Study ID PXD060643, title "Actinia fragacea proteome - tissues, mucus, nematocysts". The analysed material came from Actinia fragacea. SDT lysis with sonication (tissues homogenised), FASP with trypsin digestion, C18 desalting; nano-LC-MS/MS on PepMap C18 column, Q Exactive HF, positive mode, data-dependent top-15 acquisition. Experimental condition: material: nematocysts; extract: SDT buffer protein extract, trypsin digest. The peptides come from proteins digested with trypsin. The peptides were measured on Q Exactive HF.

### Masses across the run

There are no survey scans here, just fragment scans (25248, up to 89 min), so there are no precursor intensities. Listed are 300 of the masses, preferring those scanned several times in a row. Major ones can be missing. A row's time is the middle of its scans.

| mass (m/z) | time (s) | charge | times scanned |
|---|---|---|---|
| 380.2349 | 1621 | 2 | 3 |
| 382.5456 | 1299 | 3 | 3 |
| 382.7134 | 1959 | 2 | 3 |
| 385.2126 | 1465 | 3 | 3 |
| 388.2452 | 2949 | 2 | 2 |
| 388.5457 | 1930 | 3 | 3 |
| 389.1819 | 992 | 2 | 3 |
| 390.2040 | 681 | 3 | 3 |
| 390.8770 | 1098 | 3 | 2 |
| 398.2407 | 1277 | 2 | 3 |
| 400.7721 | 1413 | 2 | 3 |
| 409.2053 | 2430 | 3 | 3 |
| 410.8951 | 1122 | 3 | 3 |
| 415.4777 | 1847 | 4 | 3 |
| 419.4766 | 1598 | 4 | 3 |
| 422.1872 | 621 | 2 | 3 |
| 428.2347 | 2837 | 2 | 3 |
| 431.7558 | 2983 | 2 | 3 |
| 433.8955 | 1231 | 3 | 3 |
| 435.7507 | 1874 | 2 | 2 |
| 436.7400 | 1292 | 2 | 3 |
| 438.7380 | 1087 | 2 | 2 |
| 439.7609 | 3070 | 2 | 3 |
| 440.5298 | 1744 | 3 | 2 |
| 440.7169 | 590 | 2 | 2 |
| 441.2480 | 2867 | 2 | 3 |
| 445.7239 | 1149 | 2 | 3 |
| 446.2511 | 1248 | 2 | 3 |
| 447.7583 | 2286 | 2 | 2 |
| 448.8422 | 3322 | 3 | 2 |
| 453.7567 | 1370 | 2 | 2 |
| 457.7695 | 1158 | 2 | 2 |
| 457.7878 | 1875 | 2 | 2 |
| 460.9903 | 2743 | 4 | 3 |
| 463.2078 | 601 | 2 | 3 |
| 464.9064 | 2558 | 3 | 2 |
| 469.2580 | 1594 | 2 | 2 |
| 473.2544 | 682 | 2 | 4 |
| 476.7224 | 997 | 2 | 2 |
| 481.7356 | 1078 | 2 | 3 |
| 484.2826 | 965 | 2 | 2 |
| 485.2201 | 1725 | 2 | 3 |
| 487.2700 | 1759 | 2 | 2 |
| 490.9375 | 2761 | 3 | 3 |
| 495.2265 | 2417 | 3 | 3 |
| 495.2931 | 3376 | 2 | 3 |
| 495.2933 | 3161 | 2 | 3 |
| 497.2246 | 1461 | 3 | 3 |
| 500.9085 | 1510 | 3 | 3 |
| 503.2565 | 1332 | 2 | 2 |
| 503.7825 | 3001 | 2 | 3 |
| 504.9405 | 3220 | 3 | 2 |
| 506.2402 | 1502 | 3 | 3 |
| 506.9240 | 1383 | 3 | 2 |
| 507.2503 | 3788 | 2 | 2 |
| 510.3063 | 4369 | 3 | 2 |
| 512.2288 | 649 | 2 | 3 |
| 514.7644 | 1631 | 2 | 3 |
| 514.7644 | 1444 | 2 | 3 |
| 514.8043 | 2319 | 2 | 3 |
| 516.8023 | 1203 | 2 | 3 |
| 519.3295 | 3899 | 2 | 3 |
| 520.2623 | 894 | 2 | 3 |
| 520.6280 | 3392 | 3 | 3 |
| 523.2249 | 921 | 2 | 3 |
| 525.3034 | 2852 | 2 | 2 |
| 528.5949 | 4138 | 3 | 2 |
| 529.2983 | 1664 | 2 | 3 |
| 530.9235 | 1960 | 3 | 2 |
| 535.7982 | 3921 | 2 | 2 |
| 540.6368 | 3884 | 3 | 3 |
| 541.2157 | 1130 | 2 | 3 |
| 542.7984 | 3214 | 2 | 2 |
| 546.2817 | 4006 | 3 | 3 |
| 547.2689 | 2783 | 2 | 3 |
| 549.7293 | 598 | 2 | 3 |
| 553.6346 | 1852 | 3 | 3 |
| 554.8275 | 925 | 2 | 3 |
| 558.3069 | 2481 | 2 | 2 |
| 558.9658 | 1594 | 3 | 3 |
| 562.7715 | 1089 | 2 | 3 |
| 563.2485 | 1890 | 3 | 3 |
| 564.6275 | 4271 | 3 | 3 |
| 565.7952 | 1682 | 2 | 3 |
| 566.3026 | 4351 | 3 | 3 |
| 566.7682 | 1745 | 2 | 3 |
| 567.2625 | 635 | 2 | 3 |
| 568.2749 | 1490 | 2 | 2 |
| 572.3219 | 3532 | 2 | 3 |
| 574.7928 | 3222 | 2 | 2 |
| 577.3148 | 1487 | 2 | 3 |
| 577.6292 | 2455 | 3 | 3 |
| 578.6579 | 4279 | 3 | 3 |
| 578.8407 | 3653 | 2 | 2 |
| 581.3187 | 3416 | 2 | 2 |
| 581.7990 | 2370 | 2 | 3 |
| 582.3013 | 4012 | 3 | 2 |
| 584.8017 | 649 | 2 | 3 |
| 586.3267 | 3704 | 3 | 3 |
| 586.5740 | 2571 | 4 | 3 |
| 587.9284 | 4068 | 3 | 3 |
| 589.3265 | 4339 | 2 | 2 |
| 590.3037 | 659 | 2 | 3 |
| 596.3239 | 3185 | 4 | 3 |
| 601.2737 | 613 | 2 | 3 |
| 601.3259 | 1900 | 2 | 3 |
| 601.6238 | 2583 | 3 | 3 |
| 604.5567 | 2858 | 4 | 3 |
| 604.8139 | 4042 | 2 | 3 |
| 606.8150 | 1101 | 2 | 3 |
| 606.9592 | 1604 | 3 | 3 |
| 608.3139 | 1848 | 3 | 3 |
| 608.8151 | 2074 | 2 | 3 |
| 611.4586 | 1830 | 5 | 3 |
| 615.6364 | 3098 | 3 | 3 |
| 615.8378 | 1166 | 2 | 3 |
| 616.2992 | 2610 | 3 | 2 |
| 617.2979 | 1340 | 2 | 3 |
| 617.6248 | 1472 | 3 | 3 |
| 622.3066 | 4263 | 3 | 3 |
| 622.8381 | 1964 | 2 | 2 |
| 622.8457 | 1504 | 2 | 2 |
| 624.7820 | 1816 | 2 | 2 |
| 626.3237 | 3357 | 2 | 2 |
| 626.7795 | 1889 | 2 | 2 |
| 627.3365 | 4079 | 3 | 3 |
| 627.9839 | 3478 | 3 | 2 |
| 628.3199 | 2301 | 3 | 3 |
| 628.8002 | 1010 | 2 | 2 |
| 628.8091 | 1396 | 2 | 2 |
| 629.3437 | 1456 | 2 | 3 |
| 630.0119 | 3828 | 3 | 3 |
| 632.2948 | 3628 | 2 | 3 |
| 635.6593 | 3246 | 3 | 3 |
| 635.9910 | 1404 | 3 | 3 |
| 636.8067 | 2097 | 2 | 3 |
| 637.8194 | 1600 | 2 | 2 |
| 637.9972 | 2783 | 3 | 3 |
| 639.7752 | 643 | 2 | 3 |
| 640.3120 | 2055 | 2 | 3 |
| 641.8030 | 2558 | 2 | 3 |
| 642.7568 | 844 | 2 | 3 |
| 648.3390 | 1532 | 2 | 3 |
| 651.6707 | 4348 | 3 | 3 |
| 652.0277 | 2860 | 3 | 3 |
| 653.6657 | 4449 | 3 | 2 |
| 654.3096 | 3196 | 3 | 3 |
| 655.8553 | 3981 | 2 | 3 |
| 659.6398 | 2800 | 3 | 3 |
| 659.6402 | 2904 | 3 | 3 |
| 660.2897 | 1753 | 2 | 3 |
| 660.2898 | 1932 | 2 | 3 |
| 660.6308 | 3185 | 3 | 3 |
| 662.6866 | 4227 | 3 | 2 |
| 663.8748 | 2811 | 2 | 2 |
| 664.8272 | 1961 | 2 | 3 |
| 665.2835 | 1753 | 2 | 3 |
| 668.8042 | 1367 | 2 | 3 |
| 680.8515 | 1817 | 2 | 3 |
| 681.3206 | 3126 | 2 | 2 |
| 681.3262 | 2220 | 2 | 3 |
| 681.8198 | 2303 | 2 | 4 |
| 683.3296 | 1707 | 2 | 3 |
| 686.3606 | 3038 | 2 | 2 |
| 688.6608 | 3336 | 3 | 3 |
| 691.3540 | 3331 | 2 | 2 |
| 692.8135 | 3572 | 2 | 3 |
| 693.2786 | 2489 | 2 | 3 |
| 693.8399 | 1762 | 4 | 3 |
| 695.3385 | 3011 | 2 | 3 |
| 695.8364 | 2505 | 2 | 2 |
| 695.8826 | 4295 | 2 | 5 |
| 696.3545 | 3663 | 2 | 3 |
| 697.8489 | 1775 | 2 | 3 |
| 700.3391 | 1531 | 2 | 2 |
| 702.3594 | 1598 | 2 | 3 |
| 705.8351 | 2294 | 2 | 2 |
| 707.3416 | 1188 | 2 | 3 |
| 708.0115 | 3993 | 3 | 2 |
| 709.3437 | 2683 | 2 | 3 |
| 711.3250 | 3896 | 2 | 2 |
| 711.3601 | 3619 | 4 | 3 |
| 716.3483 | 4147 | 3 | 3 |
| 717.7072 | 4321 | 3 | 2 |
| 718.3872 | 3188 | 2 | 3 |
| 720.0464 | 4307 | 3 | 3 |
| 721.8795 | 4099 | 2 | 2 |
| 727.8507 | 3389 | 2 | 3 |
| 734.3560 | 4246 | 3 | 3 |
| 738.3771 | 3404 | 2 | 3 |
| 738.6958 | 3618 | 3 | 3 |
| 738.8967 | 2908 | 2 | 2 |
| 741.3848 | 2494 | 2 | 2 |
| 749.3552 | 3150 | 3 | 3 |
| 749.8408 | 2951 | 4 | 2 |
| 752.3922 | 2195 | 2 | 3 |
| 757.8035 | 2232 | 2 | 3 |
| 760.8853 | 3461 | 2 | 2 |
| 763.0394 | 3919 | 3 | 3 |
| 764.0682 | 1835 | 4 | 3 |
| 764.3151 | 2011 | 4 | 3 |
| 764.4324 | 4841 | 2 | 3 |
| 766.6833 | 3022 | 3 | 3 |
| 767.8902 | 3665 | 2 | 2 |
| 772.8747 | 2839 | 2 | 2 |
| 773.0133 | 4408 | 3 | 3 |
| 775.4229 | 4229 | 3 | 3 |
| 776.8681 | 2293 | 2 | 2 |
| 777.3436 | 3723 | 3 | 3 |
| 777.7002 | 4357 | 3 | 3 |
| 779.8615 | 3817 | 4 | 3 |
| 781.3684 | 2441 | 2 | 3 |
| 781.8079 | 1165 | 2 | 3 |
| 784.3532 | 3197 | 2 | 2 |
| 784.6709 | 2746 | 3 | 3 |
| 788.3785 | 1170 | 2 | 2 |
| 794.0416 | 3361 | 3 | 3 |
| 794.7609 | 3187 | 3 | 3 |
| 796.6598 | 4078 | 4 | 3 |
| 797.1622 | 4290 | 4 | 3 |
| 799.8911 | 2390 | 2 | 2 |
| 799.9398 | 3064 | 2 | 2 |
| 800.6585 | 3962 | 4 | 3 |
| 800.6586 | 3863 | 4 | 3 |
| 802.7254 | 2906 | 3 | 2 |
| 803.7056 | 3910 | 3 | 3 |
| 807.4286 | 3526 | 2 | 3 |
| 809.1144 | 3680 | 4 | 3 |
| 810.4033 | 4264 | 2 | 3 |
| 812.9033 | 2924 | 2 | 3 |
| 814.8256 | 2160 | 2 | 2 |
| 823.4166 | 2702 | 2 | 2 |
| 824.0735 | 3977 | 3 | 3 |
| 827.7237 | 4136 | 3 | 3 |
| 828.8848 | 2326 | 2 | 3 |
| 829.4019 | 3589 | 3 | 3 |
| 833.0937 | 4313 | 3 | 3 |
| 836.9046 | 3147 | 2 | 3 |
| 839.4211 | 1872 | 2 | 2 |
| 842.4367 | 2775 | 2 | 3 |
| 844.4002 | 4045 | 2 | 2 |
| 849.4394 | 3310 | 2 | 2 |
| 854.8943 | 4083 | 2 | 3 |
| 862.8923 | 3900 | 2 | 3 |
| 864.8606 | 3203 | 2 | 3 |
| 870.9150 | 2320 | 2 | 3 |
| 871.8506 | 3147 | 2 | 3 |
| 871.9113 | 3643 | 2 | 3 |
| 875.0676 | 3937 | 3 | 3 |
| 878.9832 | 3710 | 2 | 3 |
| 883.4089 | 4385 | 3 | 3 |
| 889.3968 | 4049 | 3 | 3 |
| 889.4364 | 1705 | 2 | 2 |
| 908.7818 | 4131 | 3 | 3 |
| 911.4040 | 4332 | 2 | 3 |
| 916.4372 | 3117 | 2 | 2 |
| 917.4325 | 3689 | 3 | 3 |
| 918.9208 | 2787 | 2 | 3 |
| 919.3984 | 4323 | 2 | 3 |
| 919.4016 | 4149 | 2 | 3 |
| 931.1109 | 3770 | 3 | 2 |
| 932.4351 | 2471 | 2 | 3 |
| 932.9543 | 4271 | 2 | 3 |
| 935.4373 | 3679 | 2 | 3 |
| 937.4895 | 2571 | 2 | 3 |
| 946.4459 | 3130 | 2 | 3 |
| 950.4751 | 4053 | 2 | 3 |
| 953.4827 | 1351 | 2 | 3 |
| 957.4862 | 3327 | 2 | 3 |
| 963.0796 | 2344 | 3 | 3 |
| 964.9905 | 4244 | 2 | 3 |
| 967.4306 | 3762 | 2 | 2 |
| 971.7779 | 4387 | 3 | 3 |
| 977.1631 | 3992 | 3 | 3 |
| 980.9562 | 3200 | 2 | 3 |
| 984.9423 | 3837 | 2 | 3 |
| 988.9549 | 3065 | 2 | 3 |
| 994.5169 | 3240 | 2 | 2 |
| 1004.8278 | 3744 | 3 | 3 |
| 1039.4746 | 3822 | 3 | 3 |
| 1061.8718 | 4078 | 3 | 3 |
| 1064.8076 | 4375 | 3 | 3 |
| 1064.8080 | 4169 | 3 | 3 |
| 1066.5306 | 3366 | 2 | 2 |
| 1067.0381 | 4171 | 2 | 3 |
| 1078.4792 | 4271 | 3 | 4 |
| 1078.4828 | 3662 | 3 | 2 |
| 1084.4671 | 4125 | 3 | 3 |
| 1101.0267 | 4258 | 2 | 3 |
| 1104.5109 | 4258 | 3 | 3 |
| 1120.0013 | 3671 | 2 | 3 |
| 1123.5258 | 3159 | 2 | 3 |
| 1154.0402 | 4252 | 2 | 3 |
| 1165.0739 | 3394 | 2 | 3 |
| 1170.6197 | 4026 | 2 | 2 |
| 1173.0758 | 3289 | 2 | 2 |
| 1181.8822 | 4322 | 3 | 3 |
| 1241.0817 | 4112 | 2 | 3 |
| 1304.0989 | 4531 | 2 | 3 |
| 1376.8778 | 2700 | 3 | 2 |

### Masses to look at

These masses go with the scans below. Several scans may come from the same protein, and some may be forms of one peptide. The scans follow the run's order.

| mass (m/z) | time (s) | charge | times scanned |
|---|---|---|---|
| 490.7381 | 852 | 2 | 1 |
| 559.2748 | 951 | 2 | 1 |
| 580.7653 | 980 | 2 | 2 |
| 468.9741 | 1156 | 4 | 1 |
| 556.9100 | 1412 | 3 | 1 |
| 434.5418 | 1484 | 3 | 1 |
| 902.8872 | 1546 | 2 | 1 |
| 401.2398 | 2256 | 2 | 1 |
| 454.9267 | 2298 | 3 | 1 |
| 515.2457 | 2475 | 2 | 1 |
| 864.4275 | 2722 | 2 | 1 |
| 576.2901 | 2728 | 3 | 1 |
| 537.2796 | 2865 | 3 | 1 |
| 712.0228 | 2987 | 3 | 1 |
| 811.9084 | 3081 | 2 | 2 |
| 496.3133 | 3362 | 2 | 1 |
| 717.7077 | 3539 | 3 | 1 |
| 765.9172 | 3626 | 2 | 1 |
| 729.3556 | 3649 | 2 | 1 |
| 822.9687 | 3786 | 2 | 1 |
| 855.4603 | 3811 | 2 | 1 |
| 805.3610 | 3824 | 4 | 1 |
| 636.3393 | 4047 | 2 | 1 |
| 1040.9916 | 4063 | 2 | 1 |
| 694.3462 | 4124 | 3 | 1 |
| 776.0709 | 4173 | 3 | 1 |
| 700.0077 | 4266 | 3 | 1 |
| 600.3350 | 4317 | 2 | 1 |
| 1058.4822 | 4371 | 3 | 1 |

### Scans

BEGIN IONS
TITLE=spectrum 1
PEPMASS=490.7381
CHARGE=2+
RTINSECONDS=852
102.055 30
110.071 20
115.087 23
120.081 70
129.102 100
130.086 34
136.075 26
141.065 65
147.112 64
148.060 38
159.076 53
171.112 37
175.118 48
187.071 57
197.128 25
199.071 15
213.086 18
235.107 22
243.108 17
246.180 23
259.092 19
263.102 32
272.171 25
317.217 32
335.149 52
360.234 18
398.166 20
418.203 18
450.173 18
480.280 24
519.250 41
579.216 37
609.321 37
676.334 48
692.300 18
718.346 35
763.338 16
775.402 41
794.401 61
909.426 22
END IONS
Peptide call: ADGQEYAVK
Certainty: 0.99
From: Ribosomal protein S6 kinase (LOC116305820, A0A6P8IWA5, Actinia tenebrosa)
Fragment ions:
* 147.112 = y1 +K
* 246.180 = y2 +V
* 317.217 = y3 +A
* 480.280 = y4 +Y
* 609.321 = y5 +E
* 794.401 = y7 +GQ
* 909.426 = y8 +D
* 187.071 = b2 +AD
* 129.102 = y1-H2O
* 130.086 = y1-NH3
* 159.076 = a2
* 102.055 = immonium E
* 136.075 = immonium Y
Further peaks fit a co-eluting peptide: ESALEDC(cam)R [z=2] - y1 175.118, y2 335.149, y3 450.173, y4 579.216, y5 692.300, y6 763.338

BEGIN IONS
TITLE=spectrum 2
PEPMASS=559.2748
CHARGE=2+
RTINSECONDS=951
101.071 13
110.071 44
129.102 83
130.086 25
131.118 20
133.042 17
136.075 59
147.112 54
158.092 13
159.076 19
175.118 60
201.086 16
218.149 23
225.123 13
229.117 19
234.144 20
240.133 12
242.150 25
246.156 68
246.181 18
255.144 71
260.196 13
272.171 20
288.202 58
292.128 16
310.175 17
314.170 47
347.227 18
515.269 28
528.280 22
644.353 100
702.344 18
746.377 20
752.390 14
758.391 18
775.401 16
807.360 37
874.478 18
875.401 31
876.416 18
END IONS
Peptide call: TGNSNPQMIR
Certainty: 0.99
From: protein-tyrosine-phosphatase (LOC116305645, A0A6P8IVX0, Actinia tenebrosa)
Fragment ions:
* 175.118 = y1 +R
* 288.202 = y2 +I
* 644.353 = y5 +PQM
* 758.391 = y6 +N
* 159.076 = b2 +TG
* 158.092 = y1-NH3
* 314.170 = y5-NH3 2+
* 101.071 = immonium Q

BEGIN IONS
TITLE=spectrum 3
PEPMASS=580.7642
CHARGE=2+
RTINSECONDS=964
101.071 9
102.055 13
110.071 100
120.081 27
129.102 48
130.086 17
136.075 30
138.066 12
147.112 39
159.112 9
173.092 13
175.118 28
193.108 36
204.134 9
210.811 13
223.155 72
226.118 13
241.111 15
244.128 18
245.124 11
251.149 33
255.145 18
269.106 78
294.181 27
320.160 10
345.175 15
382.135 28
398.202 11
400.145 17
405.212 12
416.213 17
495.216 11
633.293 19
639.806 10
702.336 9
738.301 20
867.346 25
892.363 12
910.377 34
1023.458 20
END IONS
Peptide call: HIEDQDEFK
Certainty: 0.99
From: glutamine--fructose-6-phosphate transaminase (isomerizing) (LOC116298194, A0A6P8IAX9, Actinia tenebrosa)
Fragment ions:
* 147.112 = y1 +K
* 294.181 = y2 +F
* 910.377 = y7
* 1023.458 = y8 +I
* 251.149 = b2 +HI
* 495.216 = b4 +ED
* 738.301 = b6 +QD
* 867.346 = b7 +E
* 129.102 = y1-H2O
* 130.086 = y1-NH3
* 405.212 = y3-H2O
* 892.363 = y7-H2O
* 223.155 = a2
* 101.071 = immonium Q
* 102.055 = immonium E
* 110.071 = immonium H
* 120.081 = immonium F

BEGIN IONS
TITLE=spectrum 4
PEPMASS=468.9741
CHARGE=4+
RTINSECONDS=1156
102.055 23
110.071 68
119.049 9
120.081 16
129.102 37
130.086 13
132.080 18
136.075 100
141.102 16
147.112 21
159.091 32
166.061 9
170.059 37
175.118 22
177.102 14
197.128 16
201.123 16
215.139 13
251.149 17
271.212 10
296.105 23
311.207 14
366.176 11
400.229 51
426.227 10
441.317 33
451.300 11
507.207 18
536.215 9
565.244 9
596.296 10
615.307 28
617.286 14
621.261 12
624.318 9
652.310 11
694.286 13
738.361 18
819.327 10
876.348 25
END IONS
Peptide call: WATHGEPNELNSHPQR
Certainty: 0.90
From: glutamine--fructose-6-phosphate transaminase (isomerizing) (LOC116298194, A0A6P8IAX9, Actinia tenebrosa)
Fragment ions:
* 175.118 = y1 +R
* 400.229 = y3 +PQ
* 624.318 = y5 +SH
* 738.361 = y6 +N
* 426.227 = y7 2+ +L
* 596.296 = y10 2+ +PNE
* 102.055 = immonium E
* 110.071 = immonium H
* 159.091 = immonium W

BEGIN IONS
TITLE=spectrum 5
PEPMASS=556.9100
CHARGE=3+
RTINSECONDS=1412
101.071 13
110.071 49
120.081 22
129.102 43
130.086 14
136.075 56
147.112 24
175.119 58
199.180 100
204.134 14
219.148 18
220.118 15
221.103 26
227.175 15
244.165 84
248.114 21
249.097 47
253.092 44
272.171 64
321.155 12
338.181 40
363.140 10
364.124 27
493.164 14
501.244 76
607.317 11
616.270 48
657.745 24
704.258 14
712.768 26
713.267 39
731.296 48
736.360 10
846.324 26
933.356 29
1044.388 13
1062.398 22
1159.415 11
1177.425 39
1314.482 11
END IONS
Peptide call: LIQHDESDDDYYR
Certainty: 0.99
From: glutamine--fructose-6-phosphate transaminase (isomerizing) (LOC116298194, A0A6P8IAX9, Actinia tenebrosa)
Fragment ions:
* 175.119 = y1 +R
* 338.181 = y2 +Y
* 501.244 = y3 +Y
* 616.270 = y4 +D
* 731.296 = y5 +D
* 846.324 = y6 +D
* 933.356 = y7 +S
* 1062.398 = y8 +E
* 1177.425 = y9 +D
* 1314.482 = y10 +H
* 657.745 = y10 2+
* 227.175 = b2 +LI
* 607.317 = b5 +QHD
* 736.360 = b6 +E
* 321.155 = y2-NH3
* 1044.388 = y8-H2O
* 1159.415 = y9-H2O
* 712.768 = y11-H2O 2+
* 713.267 = y11-NH3 2+
* 199.180 = a2
* 253.092 = HD internal
* 101.071 = immonium Q
* 110.071 = immonium H
* 136.075 = immonium Y

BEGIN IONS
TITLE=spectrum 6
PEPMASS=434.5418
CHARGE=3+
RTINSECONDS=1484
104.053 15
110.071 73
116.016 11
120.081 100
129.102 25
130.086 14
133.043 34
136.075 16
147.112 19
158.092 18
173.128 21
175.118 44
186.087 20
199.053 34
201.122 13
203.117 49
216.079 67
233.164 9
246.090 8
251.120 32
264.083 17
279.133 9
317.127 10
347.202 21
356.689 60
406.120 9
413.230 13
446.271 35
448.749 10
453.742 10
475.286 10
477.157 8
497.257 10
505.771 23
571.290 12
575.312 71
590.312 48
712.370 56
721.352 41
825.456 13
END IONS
Peptide call: C(cam)MNALHEVTAR
Certainty: 0.99
From: glutamine--fructose-6-phosphate transaminase (isomerizing) (LOC116298194, A0A6P8IAX9, Actinia tenebrosa)
Fragment ions:
* 175.118 = y1 +R
* 347.202 = y3 +TA
* 446.271 = y4 +V
* 575.312 = y5 +E
* 712.370 = y6 +H
* 356.689 = y6 2+
* 825.456 = y7 +L
* 413.230 = y7 2+
* 448.749 = y8 2+ +A
* 505.771 = y9 2+ +N
* 571.290 = y10 2+ +M
* 406.120 = b3 +C(cam)MN
* 477.157 = b4 +A
* 158.092 = y1-NH3
* 497.257 = y9-NH3 2+
* 133.043 = a1
* 264.083 = a2
* 173.128 = VT-CO internal
* 186.087 = NA internal
* 201.122 = VT internal
* 246.090 = MN internal
* 317.127 = MNA internal
* 104.053 = immonium M
* 110.071 = immonium H

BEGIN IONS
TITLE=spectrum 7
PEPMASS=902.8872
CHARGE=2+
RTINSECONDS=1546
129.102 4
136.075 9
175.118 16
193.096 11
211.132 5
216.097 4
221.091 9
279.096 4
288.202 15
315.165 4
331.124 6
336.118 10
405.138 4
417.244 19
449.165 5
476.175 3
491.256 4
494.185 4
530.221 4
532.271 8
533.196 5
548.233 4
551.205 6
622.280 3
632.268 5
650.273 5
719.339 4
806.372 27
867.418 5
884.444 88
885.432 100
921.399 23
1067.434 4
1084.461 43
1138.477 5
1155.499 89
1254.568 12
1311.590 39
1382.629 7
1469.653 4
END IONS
Peptide call: GYDSAGVAYDSNNNTTR
Certainty: 0.99
From: glutamine--fructose-6-phosphate transaminase (isomerizing) (LOC116298194, A0A6P8IAX9, Actinia tenebrosa)
Fragment ions:
* 175.118 = y1 +R
* 491.256 = y4 +NTT
* 719.339 = y6 +NN
* 806.372 = y7 +S
* 921.399 = y8 +D
* 1084.461 = y9 +Y
* 1155.499 = y10 +A
* 1254.568 = y11 +V
* 1311.590 = y12 +G
* 1382.629 = y13 +A
* 1469.653 = y14 +S
* 221.091 = b2 +GY
* 336.118 = b3 +D
* 494.185 = b5 +SA
* 551.205 = b6 +G
* 650.273 = b7 +V
* 1067.434 = y9-NH3
* 1138.477 = y10-NH3
* 405.138 = b4-H2O
* 476.175 = b5-H2O
* 533.196 = b6-H2O
* 632.268 = b7-H2O
* 193.096 = a2
* 622.280 = a7
* 216.097 = NT internal
* 279.096 = YD internal
* 315.165 = SAGV internal
* 331.124 = DSAG internal
* 136.075 = immonium Y

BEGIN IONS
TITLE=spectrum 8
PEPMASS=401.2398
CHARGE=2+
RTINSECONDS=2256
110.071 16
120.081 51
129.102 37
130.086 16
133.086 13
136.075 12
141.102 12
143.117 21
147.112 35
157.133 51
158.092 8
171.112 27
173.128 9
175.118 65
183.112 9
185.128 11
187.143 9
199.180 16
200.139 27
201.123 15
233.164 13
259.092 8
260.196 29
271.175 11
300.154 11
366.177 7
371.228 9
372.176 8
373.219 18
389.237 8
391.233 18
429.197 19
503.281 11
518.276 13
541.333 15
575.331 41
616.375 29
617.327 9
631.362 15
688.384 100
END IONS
Peptide call: IGLEELK
Certainty: 0.45
Close rivals: IGIEELK (0.45); VAELEIK (0.10)
From: Leucine-rich repeat serine/threonine-protein kinase 2-like isoform X1 (LOC116304006, A0A6P8IR01, Actinia tenebrosa)
Fragment ions under the best match:
* 147.112 = y1 +K
* 260.196 = y2 +L
* 389.237 = y3 +E
* 518.276 = y4 +E
* 631.362 = y5 +L
* 688.384 = y6 +G
* 171.112 = b2 +IG
* 129.102 = y1-H2O
* 130.086 = y1-NH3
* 371.228 = y3-H2O
* 143.117 = a2
* 300.154 = GLE internal
* 372.176 = LEE internal
* 429.197 = GLEE internal

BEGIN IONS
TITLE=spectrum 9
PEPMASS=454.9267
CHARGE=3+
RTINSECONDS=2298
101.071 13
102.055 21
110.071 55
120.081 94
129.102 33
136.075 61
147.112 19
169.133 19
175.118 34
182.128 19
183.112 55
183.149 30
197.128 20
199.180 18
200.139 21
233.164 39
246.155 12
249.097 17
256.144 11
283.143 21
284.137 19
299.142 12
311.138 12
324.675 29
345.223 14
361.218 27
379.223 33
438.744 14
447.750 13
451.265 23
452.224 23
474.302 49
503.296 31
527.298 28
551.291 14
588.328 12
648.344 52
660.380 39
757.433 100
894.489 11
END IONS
Peptide call: QVLQHPWIVSR
Certainty: 0.99
From: Ribosomal protein S6 kinase (LOC116305820, A0A6P8IWA5, Actinia tenebrosa)
Fragment ions:
* 175.118 = y1 +R
* 361.218 = y3 +VS
* 474.302 = y4 +I
* 660.380 = y5 +W
* 757.433 = y6 +P
* 379.223 = y6 2+
* 894.489 = y7 +H
* 447.750 = y7 2+
* 438.744 = y7-H2O 2+
* 451.265 = b4-H2O
* 588.328 = b5-H2O
* 101.071 = a1
* 200.139 = a2
* 110.071 = immonium H

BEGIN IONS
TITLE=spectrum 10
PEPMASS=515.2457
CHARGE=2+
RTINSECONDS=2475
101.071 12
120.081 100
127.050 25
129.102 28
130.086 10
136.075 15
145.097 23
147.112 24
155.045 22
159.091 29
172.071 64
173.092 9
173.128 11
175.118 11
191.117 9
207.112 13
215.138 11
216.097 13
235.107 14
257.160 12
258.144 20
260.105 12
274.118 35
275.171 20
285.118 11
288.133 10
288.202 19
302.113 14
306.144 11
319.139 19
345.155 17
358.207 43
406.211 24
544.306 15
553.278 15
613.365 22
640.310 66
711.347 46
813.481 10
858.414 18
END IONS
Peptide call: GNFASFMQK
Certainty: 0.99
From: glutamine--fructose-6-phosphate transaminase (isomerizing) (LOC116298194, A0A6P8IAX9, Actinia tenebrosa)
Fragment ions:
* 147.112 = y1 +K
* 275.171 = y2 +Q
* 406.211 = y3 +M
* 553.278 = y4 +F
* 640.310 = y5 +S
* 711.347 = y6 +A
* 858.414 = y7 +F
* 172.071 = b2 +GN
* 319.139 = b3 +F
* 129.102 = y1-H2O
* 130.086 = y1-NH3
* 257.160 = y2-H2O
* 258.144 = y2-NH3
* 155.045 = b2-NH3
* 302.113 = b3-NH3
* 207.112 = SF-CO internal
* 235.107 = SF internal
* 260.105 = MQ internal
* 288.133 = FAS-H2O internal
* 306.144 = FAS internal
* 101.071 = immonium Q
* 120.081 = immonium F

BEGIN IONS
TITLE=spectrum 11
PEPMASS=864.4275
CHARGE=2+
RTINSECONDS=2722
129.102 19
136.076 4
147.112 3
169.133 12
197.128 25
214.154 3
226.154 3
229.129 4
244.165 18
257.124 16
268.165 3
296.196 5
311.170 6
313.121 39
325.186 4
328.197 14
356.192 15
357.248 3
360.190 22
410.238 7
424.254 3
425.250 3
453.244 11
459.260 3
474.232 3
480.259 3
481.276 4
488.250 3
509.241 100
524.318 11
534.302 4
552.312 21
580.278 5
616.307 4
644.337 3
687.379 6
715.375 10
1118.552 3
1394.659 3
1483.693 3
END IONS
Peptide call: GFKFESETDTEVIPK as its M+1 isotope
Certainty: 0.90
From: glutamine--fructose-6-phosphate transaminase (isomerizing) (LOC116298194, A0A6P8IAX9, Actinia tenebrosa)
Fragment ions:
* 147.112 = y1 +K
* 244.165 = y2 +P
* 357.248 = y3 +I
* 1118.552 = y10
* 1394.659 = y12 +FE
* 480.259 = b4
* 1483.693 = b13
* 129.102 = y1-H2O
* 226.154 = y2-H2O

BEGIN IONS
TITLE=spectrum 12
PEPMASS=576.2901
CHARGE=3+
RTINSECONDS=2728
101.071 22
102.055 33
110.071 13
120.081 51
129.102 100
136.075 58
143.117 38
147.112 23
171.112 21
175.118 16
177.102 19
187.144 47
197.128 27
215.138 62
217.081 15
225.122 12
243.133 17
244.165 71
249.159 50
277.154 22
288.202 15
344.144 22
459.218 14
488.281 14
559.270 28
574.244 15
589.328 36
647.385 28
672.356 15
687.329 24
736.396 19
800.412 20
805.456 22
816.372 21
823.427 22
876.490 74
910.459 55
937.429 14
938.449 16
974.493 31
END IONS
Peptide call: GFKFESETDTEVIPK
Certainty: 0.60
From: glutamine--fructose-6-phosphate transaminase (isomerizing) (LOC116298194, A0A6P8IAX9, Actinia tenebrosa), if the peptide is right
Fragment ions:
* 147.112 = y1 +K
* 244.165 = y2 +P
* 129.102 = y1-H2O
* 177.102 = a2
* 102.055 = immonium E
* 120.081 = immonium F

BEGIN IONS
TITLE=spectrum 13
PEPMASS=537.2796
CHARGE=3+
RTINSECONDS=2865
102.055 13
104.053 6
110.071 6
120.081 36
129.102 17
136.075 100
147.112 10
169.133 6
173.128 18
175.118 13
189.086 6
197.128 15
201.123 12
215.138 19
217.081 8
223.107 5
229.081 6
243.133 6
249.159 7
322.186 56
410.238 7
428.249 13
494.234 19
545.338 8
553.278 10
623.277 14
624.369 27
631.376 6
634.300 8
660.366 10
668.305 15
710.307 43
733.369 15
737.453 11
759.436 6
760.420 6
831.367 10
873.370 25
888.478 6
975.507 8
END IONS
Peptide call: ADKLPVIYSEGDFR
Certainty: 0.99
From: glutamine--fructose-6-phosphate transaminase (isomerizing) (LOC116298194, A0A6P8IAX9, Actinia tenebrosa)
Fragment ions:
* 175.118 = y1 +R
* 322.186 = y2 +F
* 494.234 = y4 +GD
* 623.277 = y5 +E
* 710.307 = y6 +S
* 873.370 = y7 +Y
* 428.249 = b4
* 624.369 = b6 +PV
* 737.453 = b7 +I
* 410.238 = b4-H2O
* 169.133 = PV-CO internal
* 189.086 = SE-CO internal
* 197.128 = PV internal
* 217.081 = SE internal
* 102.055 = immonium E
* 120.081 = immonium F
* 136.075 = immonium Y

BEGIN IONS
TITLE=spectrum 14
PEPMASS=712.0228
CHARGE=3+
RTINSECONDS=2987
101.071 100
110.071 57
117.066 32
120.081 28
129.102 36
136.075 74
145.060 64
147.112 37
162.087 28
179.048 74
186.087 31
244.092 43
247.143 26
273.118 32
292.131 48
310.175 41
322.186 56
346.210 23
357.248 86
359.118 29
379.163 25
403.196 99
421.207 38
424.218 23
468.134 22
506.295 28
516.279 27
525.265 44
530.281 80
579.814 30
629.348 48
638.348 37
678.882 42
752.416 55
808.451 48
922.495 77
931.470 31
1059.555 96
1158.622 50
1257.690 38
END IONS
Peptide call: SGQDNEFVVVHNGIITNYK
Certainty: 0.99
From: glutamine--fructose-6-phosphate transaminase (isomerizing) (LOC116298194, A0A6P8IAX9, Actinia tenebrosa)
Fragment ions:
* 147.112 = y1 +K
* 310.175 = y2 +Y
* 424.218 = y3 +N
* 525.265 = y4 +T
* 638.348 = y5 +I
* 808.451 = y7 +GI
* 922.495 = y8 +N
* 1059.555 = y9 +H
* 530.281 = y9 2+
* 1158.622 = y10 +V
* 579.814 = y10 2+
* 1257.690 = y11 +V
* 629.348 = y11 2+
* 678.882 = y12 2+ +V
* 752.416 = y13 2+ +F
* 931.470 = y16 2+ +DNE
* 145.060 = b2 +SG
* 273.118 = b3 +Q
* 129.102 = y1-H2O
* 117.066 = a2
* 186.087 = GQ internal
* 244.092 = QD internal
* 247.143 = FV internal
* 346.210 = FVV internal
* 359.118 = DNE internal
* 101.071 = immonium Q
* 110.071 = immonium H
* 120.081 = immonium F
* 136.075 = immonium Y

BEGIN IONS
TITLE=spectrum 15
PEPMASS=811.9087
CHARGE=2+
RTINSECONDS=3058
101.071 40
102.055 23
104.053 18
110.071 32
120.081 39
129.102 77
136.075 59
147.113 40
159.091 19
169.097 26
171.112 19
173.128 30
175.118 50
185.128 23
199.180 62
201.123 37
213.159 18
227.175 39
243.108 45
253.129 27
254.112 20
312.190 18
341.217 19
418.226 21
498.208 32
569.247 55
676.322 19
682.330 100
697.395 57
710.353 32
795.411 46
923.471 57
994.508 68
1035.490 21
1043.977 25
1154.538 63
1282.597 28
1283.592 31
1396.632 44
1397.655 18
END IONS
Peptide call: LINQC(cam)AQILAC(cam)YR
Certainty: 0.99
From: Protein transport protein Sec24C-like isoform X1 (LOC116297580, A0A6P8IAH2, Actinia tenebrosa)
Fragment ions:
* 175.118 = y1 +R
* 498.208 = y3 +C(cam)Y
* 569.247 = y4 +A
* 682.330 = y5 +L
* 795.411 = y6 +I
* 923.471 = y7 +Q
* 994.508 = y8 +A
* 1154.538 = y9 +C(cam)
* 1282.597 = y10 +Q
* 1396.632 = y11 +N
* 227.175 = b2 +LI
* 341.217 = b3 +N
* 199.180 = a2
* 185.128 = LA internal
* 243.108 = NQ internal
* 101.071 = immonium Q
* 136.075 = immonium Y
* 1283.592 = y10 13C

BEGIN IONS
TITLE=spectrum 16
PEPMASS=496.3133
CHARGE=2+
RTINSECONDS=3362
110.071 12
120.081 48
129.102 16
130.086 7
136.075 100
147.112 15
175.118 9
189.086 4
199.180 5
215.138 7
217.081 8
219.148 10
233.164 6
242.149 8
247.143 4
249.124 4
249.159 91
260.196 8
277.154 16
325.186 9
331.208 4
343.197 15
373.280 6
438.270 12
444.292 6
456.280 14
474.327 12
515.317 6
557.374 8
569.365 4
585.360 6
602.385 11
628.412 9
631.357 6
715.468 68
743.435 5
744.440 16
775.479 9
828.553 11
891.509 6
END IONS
Peptide call: YILQTLIK
Certainty: 0.99
From: glutamine--fructose-6-phosphate transaminase (isomerizing) (LOC116298194, A0A6P8IAX9, Actinia tenebrosa)
Fragment ions:
* 147.112 = y1 +K
* 260.196 = y2 +I
* 373.280 = y3 +L
* 474.327 = y4 +T
* 602.385 = y5 +Q
* 715.468 = y6 +L
* 828.553 = y7 +I
* 277.154 = b2 +YI
* 129.102 = y1-H2O
* 130.086 = y1-NH3
* 585.360 = y5-NH3
* 249.159 = a2
* 215.138 = TL internal
* 242.149 = LQ internal
* 325.186 = LQT-H2O internal
* 343.197 = LQT internal
* 456.280 = ILQT internal
* 136.075 = immonium Y

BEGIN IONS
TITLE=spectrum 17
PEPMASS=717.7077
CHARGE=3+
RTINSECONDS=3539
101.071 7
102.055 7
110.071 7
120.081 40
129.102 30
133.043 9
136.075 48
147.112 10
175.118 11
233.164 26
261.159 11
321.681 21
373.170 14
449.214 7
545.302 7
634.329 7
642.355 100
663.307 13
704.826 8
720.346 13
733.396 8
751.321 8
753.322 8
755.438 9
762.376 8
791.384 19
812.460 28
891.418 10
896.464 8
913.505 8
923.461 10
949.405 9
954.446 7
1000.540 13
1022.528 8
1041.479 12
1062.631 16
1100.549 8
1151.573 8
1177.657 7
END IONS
Peptide call: LFPVHDVDVESTGLPEQIR
Certainty: 0.99
From: Protein transport protein Sec24C-like isoform X1 (LOC116297580, A0A6P8IAH2, Actinia tenebrosa)
Fragment ions:
* 175.118 = y1 +R
* 545.302 = y4 +EQI
* 642.355 = y5 +P
* 321.681 = y5 2+
* 755.438 = y6 +L
* 812.460 = y7 +G
* 913.505 = y8 +T
* 1000.540 = y9 +S
* 261.159 = b2 +LF
* 923.461 = b8
* 1022.528 = b9 +V
* 1151.573 = b10 +E
* 233.164 = a2
* 449.214 = PVHD internal
* 663.307 = PVHDVD internal
* 101.071 = immonium Q
* 102.055 = immonium E
* 110.071 = immonium H
* 120.081 = immonium F
Further peaks fit a co-eluting peptide: SVKPC(cam)DDFYSYAC(cam)GGWIK [z=3] - y1 147.112, y6 720.346, y7 791.384, b8 949.405, y8 954.446, y9 1041.479

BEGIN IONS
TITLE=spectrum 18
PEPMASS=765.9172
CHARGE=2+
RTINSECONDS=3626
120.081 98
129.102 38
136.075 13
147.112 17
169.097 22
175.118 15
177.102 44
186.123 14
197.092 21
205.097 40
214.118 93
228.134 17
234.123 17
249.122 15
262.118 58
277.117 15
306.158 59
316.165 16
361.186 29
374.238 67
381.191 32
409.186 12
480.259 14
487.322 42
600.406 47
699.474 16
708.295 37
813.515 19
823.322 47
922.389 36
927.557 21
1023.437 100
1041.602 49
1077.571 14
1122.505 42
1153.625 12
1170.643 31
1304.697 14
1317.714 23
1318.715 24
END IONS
Peptide call: VNFENNNVLLGGLK
Certainty: 0.99
From: glutamine--fructose-6-phosphate transaminase (isomerizing) (LOC116298194, A0A6P8IAX9, Actinia tenebrosa)
Fragment ions:
* 147.112 = y1 +K
* 374.238 = y4 +GGL
* 487.322 = y5 +L
* 600.406 = y6 +L
* 699.474 = y7 +V
* 813.515 = y8 +N
* 927.557 = y9 +N
* 1041.602 = y10 +N
* 1170.643 = y11 +E
* 1317.714 = y12 +F
* 214.118 = b2 +VN
* 361.186 = b3 +F
* 129.102 = y1-H2O
* 1153.625 = y11-NH3
* 197.092 = b2-NH3
* 186.123 = a2
* 228.134 = LGG internal
* 249.122 = FE-CO internal
* 277.117 = FE internal
* 120.081 = immonium F
* 1318.715 = y12 13C
Further peaks fit a co-eluting peptide: GFGFVTVDSAEDMR [z=2] - y1 175.118, b2 205.097, b3 262.118, y2 306.158, b4 409.186, y6 708.295, y7 823.322, y8 922.389, y9 1023.437, y10 1122.505

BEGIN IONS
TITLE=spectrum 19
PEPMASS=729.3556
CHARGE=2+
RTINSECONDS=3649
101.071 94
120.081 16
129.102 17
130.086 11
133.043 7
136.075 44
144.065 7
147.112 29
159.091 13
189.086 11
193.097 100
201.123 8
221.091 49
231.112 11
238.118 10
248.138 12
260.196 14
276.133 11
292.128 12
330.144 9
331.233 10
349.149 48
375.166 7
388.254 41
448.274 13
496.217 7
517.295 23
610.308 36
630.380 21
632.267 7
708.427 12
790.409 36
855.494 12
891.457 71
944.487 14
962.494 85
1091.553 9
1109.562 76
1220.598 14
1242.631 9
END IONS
Peptide call: GYQFATC(cam)LEGALK
Certainty: 0.99
From: glutamine--fructose-6-phosphate transaminase (isomerizing) (LOC116298194, A0A6P8IAX9, Actinia tenebrosa)
Fragment ions:
* 147.112 = y1 +K
* 260.196 = y2 +L
* 331.233 = y3 +A
* 388.254 = y4 +G
* 517.295 = y5 +E
* 630.380 = y6 +L
* 790.409 = y7 +C(cam)
* 891.457 = y8 +T
* 962.494 = y9 +A
* 1109.562 = y10 +F
* 221.091 = b2 +GY
* 349.149 = b3 +Q
* 496.217 = b4 +F
* 129.102 = y1-H2O
* 130.086 = y1-NH3
* 944.487 = y9-H2O
* 1091.553 = y10-H2O
* 1220.598 = y11-NH3
* 610.308 = y11-H2O 2+
* 193.097 = a2
* 248.138 = QF-CO internal
* 276.133 = QF internal
* 292.128 = YQ internal
* 375.166 = TC(cam)L internal
* 101.071 = immonium Q
* 120.081 = immonium F
* 133.043 = immonium C(cam)
* 136.075 = immonium Y

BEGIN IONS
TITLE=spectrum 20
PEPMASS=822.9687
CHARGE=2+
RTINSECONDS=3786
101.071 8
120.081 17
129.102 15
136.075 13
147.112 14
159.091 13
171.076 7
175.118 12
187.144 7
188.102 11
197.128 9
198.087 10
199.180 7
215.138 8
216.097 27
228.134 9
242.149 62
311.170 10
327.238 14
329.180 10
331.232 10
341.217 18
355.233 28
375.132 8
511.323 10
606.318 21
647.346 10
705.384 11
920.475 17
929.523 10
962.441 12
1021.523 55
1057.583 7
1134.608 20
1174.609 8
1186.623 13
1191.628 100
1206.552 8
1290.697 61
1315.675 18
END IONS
Peptide call: GALIVGITNTVGSSISR
Certainty: 0.99
From: glutamine--fructose-6-phosphate transaminase (isomerizing) (LOC116298194, A0A6P8IAX9, Actinia tenebrosa)
Fragment ions:
* 175.118 = y1 +R
* 606.318 = y6
* 705.384 = y7 +V
* 920.475 = y9 +NT
* 1021.523 = y10 +T
* 1134.608 = y11 +I
* 1191.628 = y12 +G
* 1290.697 = y13 +V
* 242.149 = b3 +GAL
* 355.233 = b4 +I
* 511.323 = b6 +VG
* 1174.609 = y12-NH3
* 101.071 = a2
* 327.238 = a4
* 187.144 = IT-CO internal
* 197.128 = IT-H2O internal
* 215.138 = IT internal
Further peaks fit a co-eluting peptide: NTLEEQNELLEALK [z=2] - y1 147.112, b2 216.097, b3 329.180, y3 331.232, y8 929.523, y9 1057.583, y10 1186.623, y11 1315.675

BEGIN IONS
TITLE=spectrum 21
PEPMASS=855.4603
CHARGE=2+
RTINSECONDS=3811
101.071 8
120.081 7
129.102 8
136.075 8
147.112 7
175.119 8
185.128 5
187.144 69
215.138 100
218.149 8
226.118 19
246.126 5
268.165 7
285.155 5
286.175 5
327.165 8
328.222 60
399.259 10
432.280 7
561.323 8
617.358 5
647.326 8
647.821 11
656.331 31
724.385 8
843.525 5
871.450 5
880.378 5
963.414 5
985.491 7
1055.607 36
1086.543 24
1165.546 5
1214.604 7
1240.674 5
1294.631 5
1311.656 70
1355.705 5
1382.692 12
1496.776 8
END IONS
Peptide call: TILAPQTNFYETLAK
Certainty: 0.99
From: Protein transport protein Sec24C-like isoform X1 (LOC116297580, A0A6P8IAH2, Actinia tenebrosa)
Fragment ions:
* 147.112 = y1 +K
* 218.149 = y2 +A
* 432.280 = y4 +TL
* 561.323 = y5 +E
* 724.385 = y6 +Y
* 871.450 = y7 +F
* 985.491 = y8 +N
* 1086.543 = y9 +T
* 1214.604 = y10 +Q
* 1311.656 = y11 +P
* 656.331 = y11 2+
* 1382.692 = y12 +A
* 215.138 = b2 +TI
* 328.222 = b3 +L
* 399.259 = b4 +A
* 129.102 = y1-H2O
* 1294.631 = y11-NH3
* 647.326 = y11-H2O 2+
* 647.821 = y11-NH3 2+
* 187.144 = a2
* 185.128 = LA internal
* 226.118 = PQ internal
* 268.165 = TLA-H2O internal
* 286.175 = TLA internal
* 327.165 = PQT internal
* 101.071 = immonium Q
* 120.081 = immonium F
* 136.075 = immonium Y

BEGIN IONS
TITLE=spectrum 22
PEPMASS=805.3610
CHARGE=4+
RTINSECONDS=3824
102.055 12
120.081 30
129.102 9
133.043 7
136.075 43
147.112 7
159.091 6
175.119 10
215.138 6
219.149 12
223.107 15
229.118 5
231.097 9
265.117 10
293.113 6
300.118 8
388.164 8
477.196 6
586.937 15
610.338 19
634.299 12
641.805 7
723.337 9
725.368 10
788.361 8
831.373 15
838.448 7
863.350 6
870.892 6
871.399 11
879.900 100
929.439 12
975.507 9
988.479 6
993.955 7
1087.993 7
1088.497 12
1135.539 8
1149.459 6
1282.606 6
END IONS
Peptide call: FVC(cam)NIC(cam)SYSTEVPSEYFC(cam)HLDHQGLR
Certainty: 0.99
From: Protein transport protein Sec24C-like isoform X1 (LOC116297580, A0A6P8IAH2, Actinia tenebrosa)
Fragment ions:
* 175.119 = y1 +R
* 610.338 = y5
* 725.368 = y6 +D
* 838.448 = y7 +L
* 975.507 = y8 +H
* 1135.539 = y9 +C(cam)
* 1282.606 = y10 +F
* 641.805 = y10 2+
* 723.337 = y11 2+ +Y
* 831.373 = y13 2+ +SE
* 879.900 = y14 2+ +P
* 586.937 = y14 3+
* 929.439 = y15 2+ +V
* 993.955 = y16 2+ +E
* 1087.993 = y18 2+ +ST
* 634.299 = b5
* 870.892 = y14-H2O 2+
* 863.350 = b7-H2O
* 219.149 = a2
* 229.118 = EV internal
* 231.097 = TE internal
* 265.117 = EY-CO internal
* 293.113 = EY internal
* 388.164 = C(cam)NI internal
* 477.196 = PSEY internal
* 102.055 = immonium E
* 120.081 = immonium F
* 133.043 = immonium C(cam)
* 136.075 = immonium Y
* 871.399 = y14-H2O 2+ 13C
* 1088.497 = y18 2+ 13C

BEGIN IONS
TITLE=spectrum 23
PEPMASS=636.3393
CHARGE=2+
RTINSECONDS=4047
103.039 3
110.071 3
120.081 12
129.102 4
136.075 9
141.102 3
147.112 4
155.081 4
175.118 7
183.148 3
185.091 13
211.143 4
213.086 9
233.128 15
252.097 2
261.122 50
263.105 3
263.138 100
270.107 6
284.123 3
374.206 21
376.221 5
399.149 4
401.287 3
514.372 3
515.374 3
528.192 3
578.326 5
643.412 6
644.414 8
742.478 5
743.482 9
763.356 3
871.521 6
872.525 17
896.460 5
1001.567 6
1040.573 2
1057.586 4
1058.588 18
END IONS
Peptide call: DPGEEVEILLR as its M+2 isotope
Certainty: 0.99
From: Ribosomal protein S6 kinase (LOC116305820, A0A6P8IWA5, Actinia tenebrosa)
Fragment ions:
* 175.118 = y1 +R
* 401.287 = y3 +LL
* 514.372 = y4 +I
* 643.412 = y5 +E
* 742.478 = y6 +V
* 871.521 = y7 +E
* 1057.586 = y9 +GE
* 213.086 = b2 +DP
* 270.107 = b3 +G
* 399.149 = b4 +E
* 528.192 = b5 +E
* 252.097 = b3-H2O
* 185.091 = a2
* 515.374 = y4 13C
* 644.414 = y5 13C
* 743.482 = y6 13C
* 872.525 = y7 13C
* 1058.588 = y9 13C

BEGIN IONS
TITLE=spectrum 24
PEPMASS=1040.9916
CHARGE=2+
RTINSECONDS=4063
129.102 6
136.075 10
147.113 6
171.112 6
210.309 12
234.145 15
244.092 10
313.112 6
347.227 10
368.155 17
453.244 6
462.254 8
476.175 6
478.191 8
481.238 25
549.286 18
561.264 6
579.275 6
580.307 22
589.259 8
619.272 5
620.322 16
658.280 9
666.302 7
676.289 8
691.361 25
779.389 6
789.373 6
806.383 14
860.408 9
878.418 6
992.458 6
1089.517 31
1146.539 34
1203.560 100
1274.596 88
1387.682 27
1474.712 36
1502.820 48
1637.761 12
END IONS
Peptide call: IGEGSYSLAGGPWDAASDLSK
Certainty: 0.99
From: Ribosomal protein S6 kinase (LOC116305820, A0A6P8IWA5, Actinia tenebrosa)
Fragment ions:
* 147.113 = y1 +K
* 234.145 = y2 +S
* 347.227 = y3 +L
* 462.254 = y4 +D
* 549.286 = y5 +S
* 620.322 = y6 +A
* 691.361 = y7 +A
* 806.383 = y8 +D
* 1146.539 = y11 +GPW
* 1203.560 = y12 +G
* 1274.596 = y13 +A
* 1387.682 = y14 +L
* 1474.712 = y15 +S
* 1637.761 = y16 +Y
* 171.112 = b2 +IG
* 878.418 = b9
* 992.458 = b11 +GG
* 1089.517 = b12 +P
* 129.102 = y1-H2O
* 589.259 = b6-H2O
* 676.289 = b7-H2O
* 789.373 = b8-H2O
* 860.408 = b9-H2O
* 244.092 = GEG internal
* 136.075 = immonium Y

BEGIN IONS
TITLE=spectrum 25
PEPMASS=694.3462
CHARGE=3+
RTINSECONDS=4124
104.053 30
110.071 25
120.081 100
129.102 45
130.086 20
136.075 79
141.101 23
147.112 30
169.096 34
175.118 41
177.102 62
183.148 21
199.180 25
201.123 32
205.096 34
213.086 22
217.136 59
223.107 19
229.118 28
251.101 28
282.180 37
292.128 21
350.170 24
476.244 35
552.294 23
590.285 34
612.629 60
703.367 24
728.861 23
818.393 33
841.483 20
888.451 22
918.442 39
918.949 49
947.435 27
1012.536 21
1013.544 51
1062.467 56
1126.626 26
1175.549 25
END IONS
Peptide call: GFSYVAPALLDEDLNSNQK
Certainty: 0.99
From: Ribosomal protein S6 kinase (LOC116305820, A0A6P8IWA5, Actinia tenebrosa)
Fragment ions:
* 147.112 = y1 +K
* 476.244 = y4 +SNQ
* 590.285 = y5 +N
* 703.367 = y6 +L
* 818.393 = y7 +D
* 947.435 = y8 +E
* 1062.467 = y9 +D
* 1175.549 = y10 +L
* 728.861 = y13 2+ +PAL
* 205.096 = b2 +GF
* 292.128 = b3 +S
* 129.102 = y1-H2O
* 130.086 = y1-NH3
* 888.451 = b9-H2O
* 177.102 = a2
* 141.101 = AP-CO internal
* 169.096 = AP internal
* 201.123 = LD-CO internal
* 223.107 = SY-CO internal
* 229.118 = LD internal
* 251.101 = SY internal
* 282.180 = PAL internal
* 350.170 = SYV internal
* 120.081 = immonium F
* 136.075 = immonium Y

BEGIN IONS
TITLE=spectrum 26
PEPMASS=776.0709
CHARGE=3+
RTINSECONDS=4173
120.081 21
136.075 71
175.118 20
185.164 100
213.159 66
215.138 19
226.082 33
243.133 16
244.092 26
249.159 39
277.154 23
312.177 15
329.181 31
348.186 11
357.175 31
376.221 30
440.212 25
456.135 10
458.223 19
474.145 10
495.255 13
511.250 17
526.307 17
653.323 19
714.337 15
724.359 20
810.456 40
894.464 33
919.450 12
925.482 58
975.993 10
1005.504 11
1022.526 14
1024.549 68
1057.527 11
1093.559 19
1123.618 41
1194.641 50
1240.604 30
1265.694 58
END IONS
Peptide call: VIYLEDNDVAAVVDGNLTIHR
Certainty: 0.99
From: glutamine--fructose-6-phosphate transaminase (isomerizing) (LOC116298194, A0A6P8IAX9, Actinia tenebrosa)
Fragment ions:
* 175.118 = y1 +R
* 312.177 = y2 +H
* 526.307 = y4 +TI
* 810.456 = y7 +GNL
* 925.482 = y8 +D
* 1024.549 = y9 +V
* 1123.618 = y10 +V
* 1265.694 = y12 +AA
* 919.450 = y17 2+
* 975.993 = y18 2+ +L
* 1057.527 = y19 2+ +Y
* 213.159 = b2 +VI
* 376.221 = b3 +Y
* 185.164 = a2
* 215.138 = LT internal
* 243.133 = LE internal
* 249.159 = IY-CO internal
* 277.154 = IY internal
* 329.181 = NLT internal
* 357.175 = DVAA internal
* 474.145 = EDND internal
* 136.075 = immonium Y

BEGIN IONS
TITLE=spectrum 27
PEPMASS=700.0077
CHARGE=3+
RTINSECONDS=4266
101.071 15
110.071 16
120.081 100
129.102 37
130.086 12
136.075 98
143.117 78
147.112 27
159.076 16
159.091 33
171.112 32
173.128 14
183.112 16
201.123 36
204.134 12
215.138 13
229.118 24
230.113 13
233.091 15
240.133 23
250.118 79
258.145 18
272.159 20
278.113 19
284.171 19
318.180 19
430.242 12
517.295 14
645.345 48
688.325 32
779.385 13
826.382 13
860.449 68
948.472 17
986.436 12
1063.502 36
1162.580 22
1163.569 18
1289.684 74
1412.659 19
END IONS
Peptide call: GLSATQQSYVDFLC(cam)LMHK
Certainty: 0.99
From: Protein transport protein Sec24C-like isoform X1 (LOC116297580, A0A6P8IAH2, Actinia tenebrosa)
Fragment ions:
* 147.112 = y1 +K
* 284.171 = y2 +H
* 688.325 = y5 +C(cam)LM
* 948.472 = y7 +FL
* 1063.502 = y8 +D
* 1162.580 = y9 +V
* 1412.659 = y11 +SY
* 171.112 = b2 +GL
* 258.145 = b3 +S
* 129.102 = y1-H2O
* 130.086 = y1-NH3
* 826.382 = y13-NH3 2+
* 240.133 = b3-H2O
* 143.117 = a2
* 159.076 = SA internal
* 173.128 = LS-CO internal
* 183.112 = LS-H2O internal
* 201.123 = LS internal
* 230.113 = TQ internal
* 272.159 = LSA internal
* 101.071 = immonium Q
* 110.071 = immonium H
* 120.081 = immonium F
* 136.075 = immonium Y

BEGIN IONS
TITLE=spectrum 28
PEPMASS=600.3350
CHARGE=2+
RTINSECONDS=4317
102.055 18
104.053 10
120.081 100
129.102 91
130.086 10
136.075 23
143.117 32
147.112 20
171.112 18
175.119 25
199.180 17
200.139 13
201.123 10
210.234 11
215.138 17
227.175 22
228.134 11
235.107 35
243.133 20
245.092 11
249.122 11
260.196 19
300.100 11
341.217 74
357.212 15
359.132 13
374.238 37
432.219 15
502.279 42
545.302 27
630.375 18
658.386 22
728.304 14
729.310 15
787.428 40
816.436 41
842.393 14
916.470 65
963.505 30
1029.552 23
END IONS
Peptide call: GIIEEILQER
Certainty: 0.99
From: Protein transport protein Sec24C-like isoform X1 (LOC116297580, A0A6P8IAH2, Actinia tenebrosa)
Fragment ions:
* 175.119 = y1 +R
* 432.219 = y3 +QE
* 545.302 = y4 +L
* 658.386 = y5 +I
* 787.428 = y6 +E
* 916.470 = y7 +E
* 1029.552 = y8 +I
* 171.112 = b2 +GI
* 143.117 = a2
* 102.055 = immonium E

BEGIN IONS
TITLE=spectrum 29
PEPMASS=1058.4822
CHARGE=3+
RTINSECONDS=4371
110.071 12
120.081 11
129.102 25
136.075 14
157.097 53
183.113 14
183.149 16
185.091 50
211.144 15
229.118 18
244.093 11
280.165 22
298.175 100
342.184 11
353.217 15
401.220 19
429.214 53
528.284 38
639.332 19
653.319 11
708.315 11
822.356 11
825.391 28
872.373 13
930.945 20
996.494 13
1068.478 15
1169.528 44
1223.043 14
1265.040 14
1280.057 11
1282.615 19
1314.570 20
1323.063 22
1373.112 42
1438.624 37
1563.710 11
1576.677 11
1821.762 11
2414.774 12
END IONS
Peptide call: SPLMVSDSLLHC(cam)ENC(cam)FITNEGEKYTEV as its M+1 isotope
Certainty: 0.85
From: Trichohyalin-like isoform X1 (LOC116299023, A0A6P8IDH8, Actinia tenebrosa)
Fragment ions:
* 639.332 = y5
* 825.391 = y7 +GE
* 1068.478 = y9 +NE
* 1169.528 = y10 +T
* 1282.615 = y11 +I
* 1323.063 = y22 2+
* 185.091 = b2 +SP
* 298.175 = b3 +L
* 429.214 = b4 +M
* 528.284 = b5 +V
* 872.373 = b15 2+
* 229.118 = y2-H2O
* 1314.570 = y22-NH3 2+
* 280.165 = b3-H2O
* 157.097 = a2
* 401.220 = a4
* 183.149 = PL-CO internal
* 211.144 = PL internal
* 244.093 = EN internal
* 342.184 = PLM internal
* 110.071 = immonium H
* 120.081 = immonium F
* 136.075 = immonium Y

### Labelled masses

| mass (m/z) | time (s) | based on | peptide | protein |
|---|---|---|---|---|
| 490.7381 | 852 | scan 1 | ADGQEYAVK | Ribosomal protein S6 kinase (A0A6P8IWA5) |
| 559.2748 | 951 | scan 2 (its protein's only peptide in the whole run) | TGNSNPQMIR | protein-tyrosine-phosphatase (A0A6P8IVX0) (rests on one peptide) |
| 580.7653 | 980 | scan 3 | HIEDQDEFK | glutamine--fructose-6-phosphate transaminase (isomerizing) (A0A6P8IAX9) |
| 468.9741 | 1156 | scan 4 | WATHGEPNELNSHPQR | glutamine--fructose-6-phosphate transaminase (isomerizing) (A0A6P8IAX9) |
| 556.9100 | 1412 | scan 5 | LIQHDESDDDYYR | glutamine--fructose-6-phosphate transaminase (isomerizing) (A0A6P8IAX9) |
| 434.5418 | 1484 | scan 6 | C(cam)MNALHEVTAR | glutamine--fructose-6-phosphate transaminase (isomerizing) (A0A6P8IAX9) |
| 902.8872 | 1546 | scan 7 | GYDSAGVAYDSNNNTTR | glutamine--fructose-6-phosphate transaminase (isomerizing) (A0A6P8IAX9) |
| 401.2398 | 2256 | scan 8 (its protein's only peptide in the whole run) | IGLEELK (I or L uncertain) | Leucine-rich repeat serine/threonine-protein kinase 2-like isoform X1 (A0A6P8IR01) (rests on one peptide) |
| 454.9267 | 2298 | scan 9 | QVLQHPWIVSR | Ribosomal protein S6 kinase (A0A6P8IWA5) |
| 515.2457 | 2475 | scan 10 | GNFASFMQK | glutamine--fructose-6-phosphate transaminase (isomerizing) (A0A6P8IAX9) |
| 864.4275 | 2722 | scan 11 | GFKFESETDTEVIPK as its M+1 isotope | glutamine--fructose-6-phosphate transaminase (isomerizing) (A0A6P8IAX9) |
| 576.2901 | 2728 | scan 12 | GFKFESETDTEVIPK (uncertain) | glutamine--fructose-6-phosphate transaminase (isomerizing) (A0A6P8IAX9), if the peptide is right |
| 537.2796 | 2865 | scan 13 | ADKLPVIYSEGDFR | glutamine--fructose-6-phosphate transaminase (isomerizing) (A0A6P8IAX9) |
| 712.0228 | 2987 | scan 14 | SGQDNEFVVVHNGIITNYK | glutamine--fructose-6-phosphate transaminase (isomerizing) (A0A6P8IAX9) |
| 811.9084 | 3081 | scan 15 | LINQC(cam)AQILAC(cam)YR | Protein transport protein Sec24C-like isoform X1 (A0A6P8IAH2) |
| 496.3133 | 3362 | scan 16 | YILQTLIK | glutamine--fructose-6-phosphate transaminase (isomerizing) (A0A6P8IAX9) |
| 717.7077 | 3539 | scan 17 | LFPVHDVDVESTGLPEQIR | Protein transport protein Sec24C-like isoform X1 (A0A6P8IAH2) |
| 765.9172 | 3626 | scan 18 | VNFENNNVLLGGLK | glutamine--fructose-6-phosphate transaminase (isomerizing) (A0A6P8IAX9) |
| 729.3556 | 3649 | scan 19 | GYQFATC(cam)LEGALK | glutamine--fructose-6-phosphate transaminase (isomerizing) (A0A6P8IAX9) |
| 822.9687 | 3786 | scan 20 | GALIVGITNTVGSSISR | glutamine--fructose-6-phosphate transaminase (isomerizing) (A0A6P8IAX9) |
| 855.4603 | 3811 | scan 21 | TILAPQTNFYETLAK | Protein transport protein Sec24C-like isoform X1 (A0A6P8IAH2) |
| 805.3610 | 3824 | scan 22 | FVC(cam)NIC(cam)SYSTEVPSEYFC(cam)HLDHQGLR | Protein transport protein Sec24C-like isoform X1 (A0A6P8IAH2) |
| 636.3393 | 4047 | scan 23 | DPGEEVEILLR as its M+2 isotope | Ribosomal protein S6 kinase (A0A6P8IWA5) |
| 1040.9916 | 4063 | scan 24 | IGEGSYSLAGGPWDAASDLSK | Ribosomal protein S6 kinase (A0A6P8IWA5) |
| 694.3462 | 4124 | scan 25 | GFSYVAPALLDEDLNSNQK | Ribosomal protein S6 kinase (A0A6P8IWA5) |
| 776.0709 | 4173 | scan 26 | VIYLEDNDVAAVVDGNLTIHR | glutamine--fructose-6-phosphate transaminase (isomerizing) (A0A6P8IAX9) |
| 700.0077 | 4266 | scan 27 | GLSATQQSYVDFLC(cam)LMHK | Protein transport protein Sec24C-like isoform X1 (A0A6P8IAH2) |
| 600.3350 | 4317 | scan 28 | GIIEEILQER | Protein transport protein Sec24C-like isoform X1 (A0A6P8IAH2) |
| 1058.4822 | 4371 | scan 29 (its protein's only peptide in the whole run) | SPLMVSDSLLHC(cam)ENC(cam)FITNEGEKYTEV as its M+1 isotope | Trichohyalin-like isoform X1 (A0A6P8IDH8) (rests on one peptide) |

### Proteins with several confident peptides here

- Scans 1, 9, 23, 24 and 25: 5 peptides of Ribosomal protein S6 kinase (LOC116305820, A0A6P8IWA5, Actinia tenebrosa). These scans cover residues 375-393, 441-449, 457-467, 631-651 and 670-680 of its 737 residues.
- Scans 3, 4, 5, 6, 7, 10, 11, 13, 14, 16, 18, 19, 20 and 26: 14 peptides of glutamine--fructose-6-phosphate transaminase (isomerizing) (LOC116298194, A0A6P8IAX9, Actinia tenebrosa). These scans cover residues 18-25, 34-50, 64-72, 88-122, 132-146, 213-226, 275-308, 323-331, 348-361, 444-460, 550-562 and 606-616 of its 685 residues. Scan 12 may belong here too.
- Scans 15, 17, 21, 22, 27 and 28: 6 peptides of Protein transport protein Sec24C-like isoform X1 (LOC116297580, A0A6P8IAH2, Actinia tenebrosa). These scans cover residues 549-574, 775-789, 975-987, 1055-1073, 1138-1147 and 1175-1192 of its 1199 residues.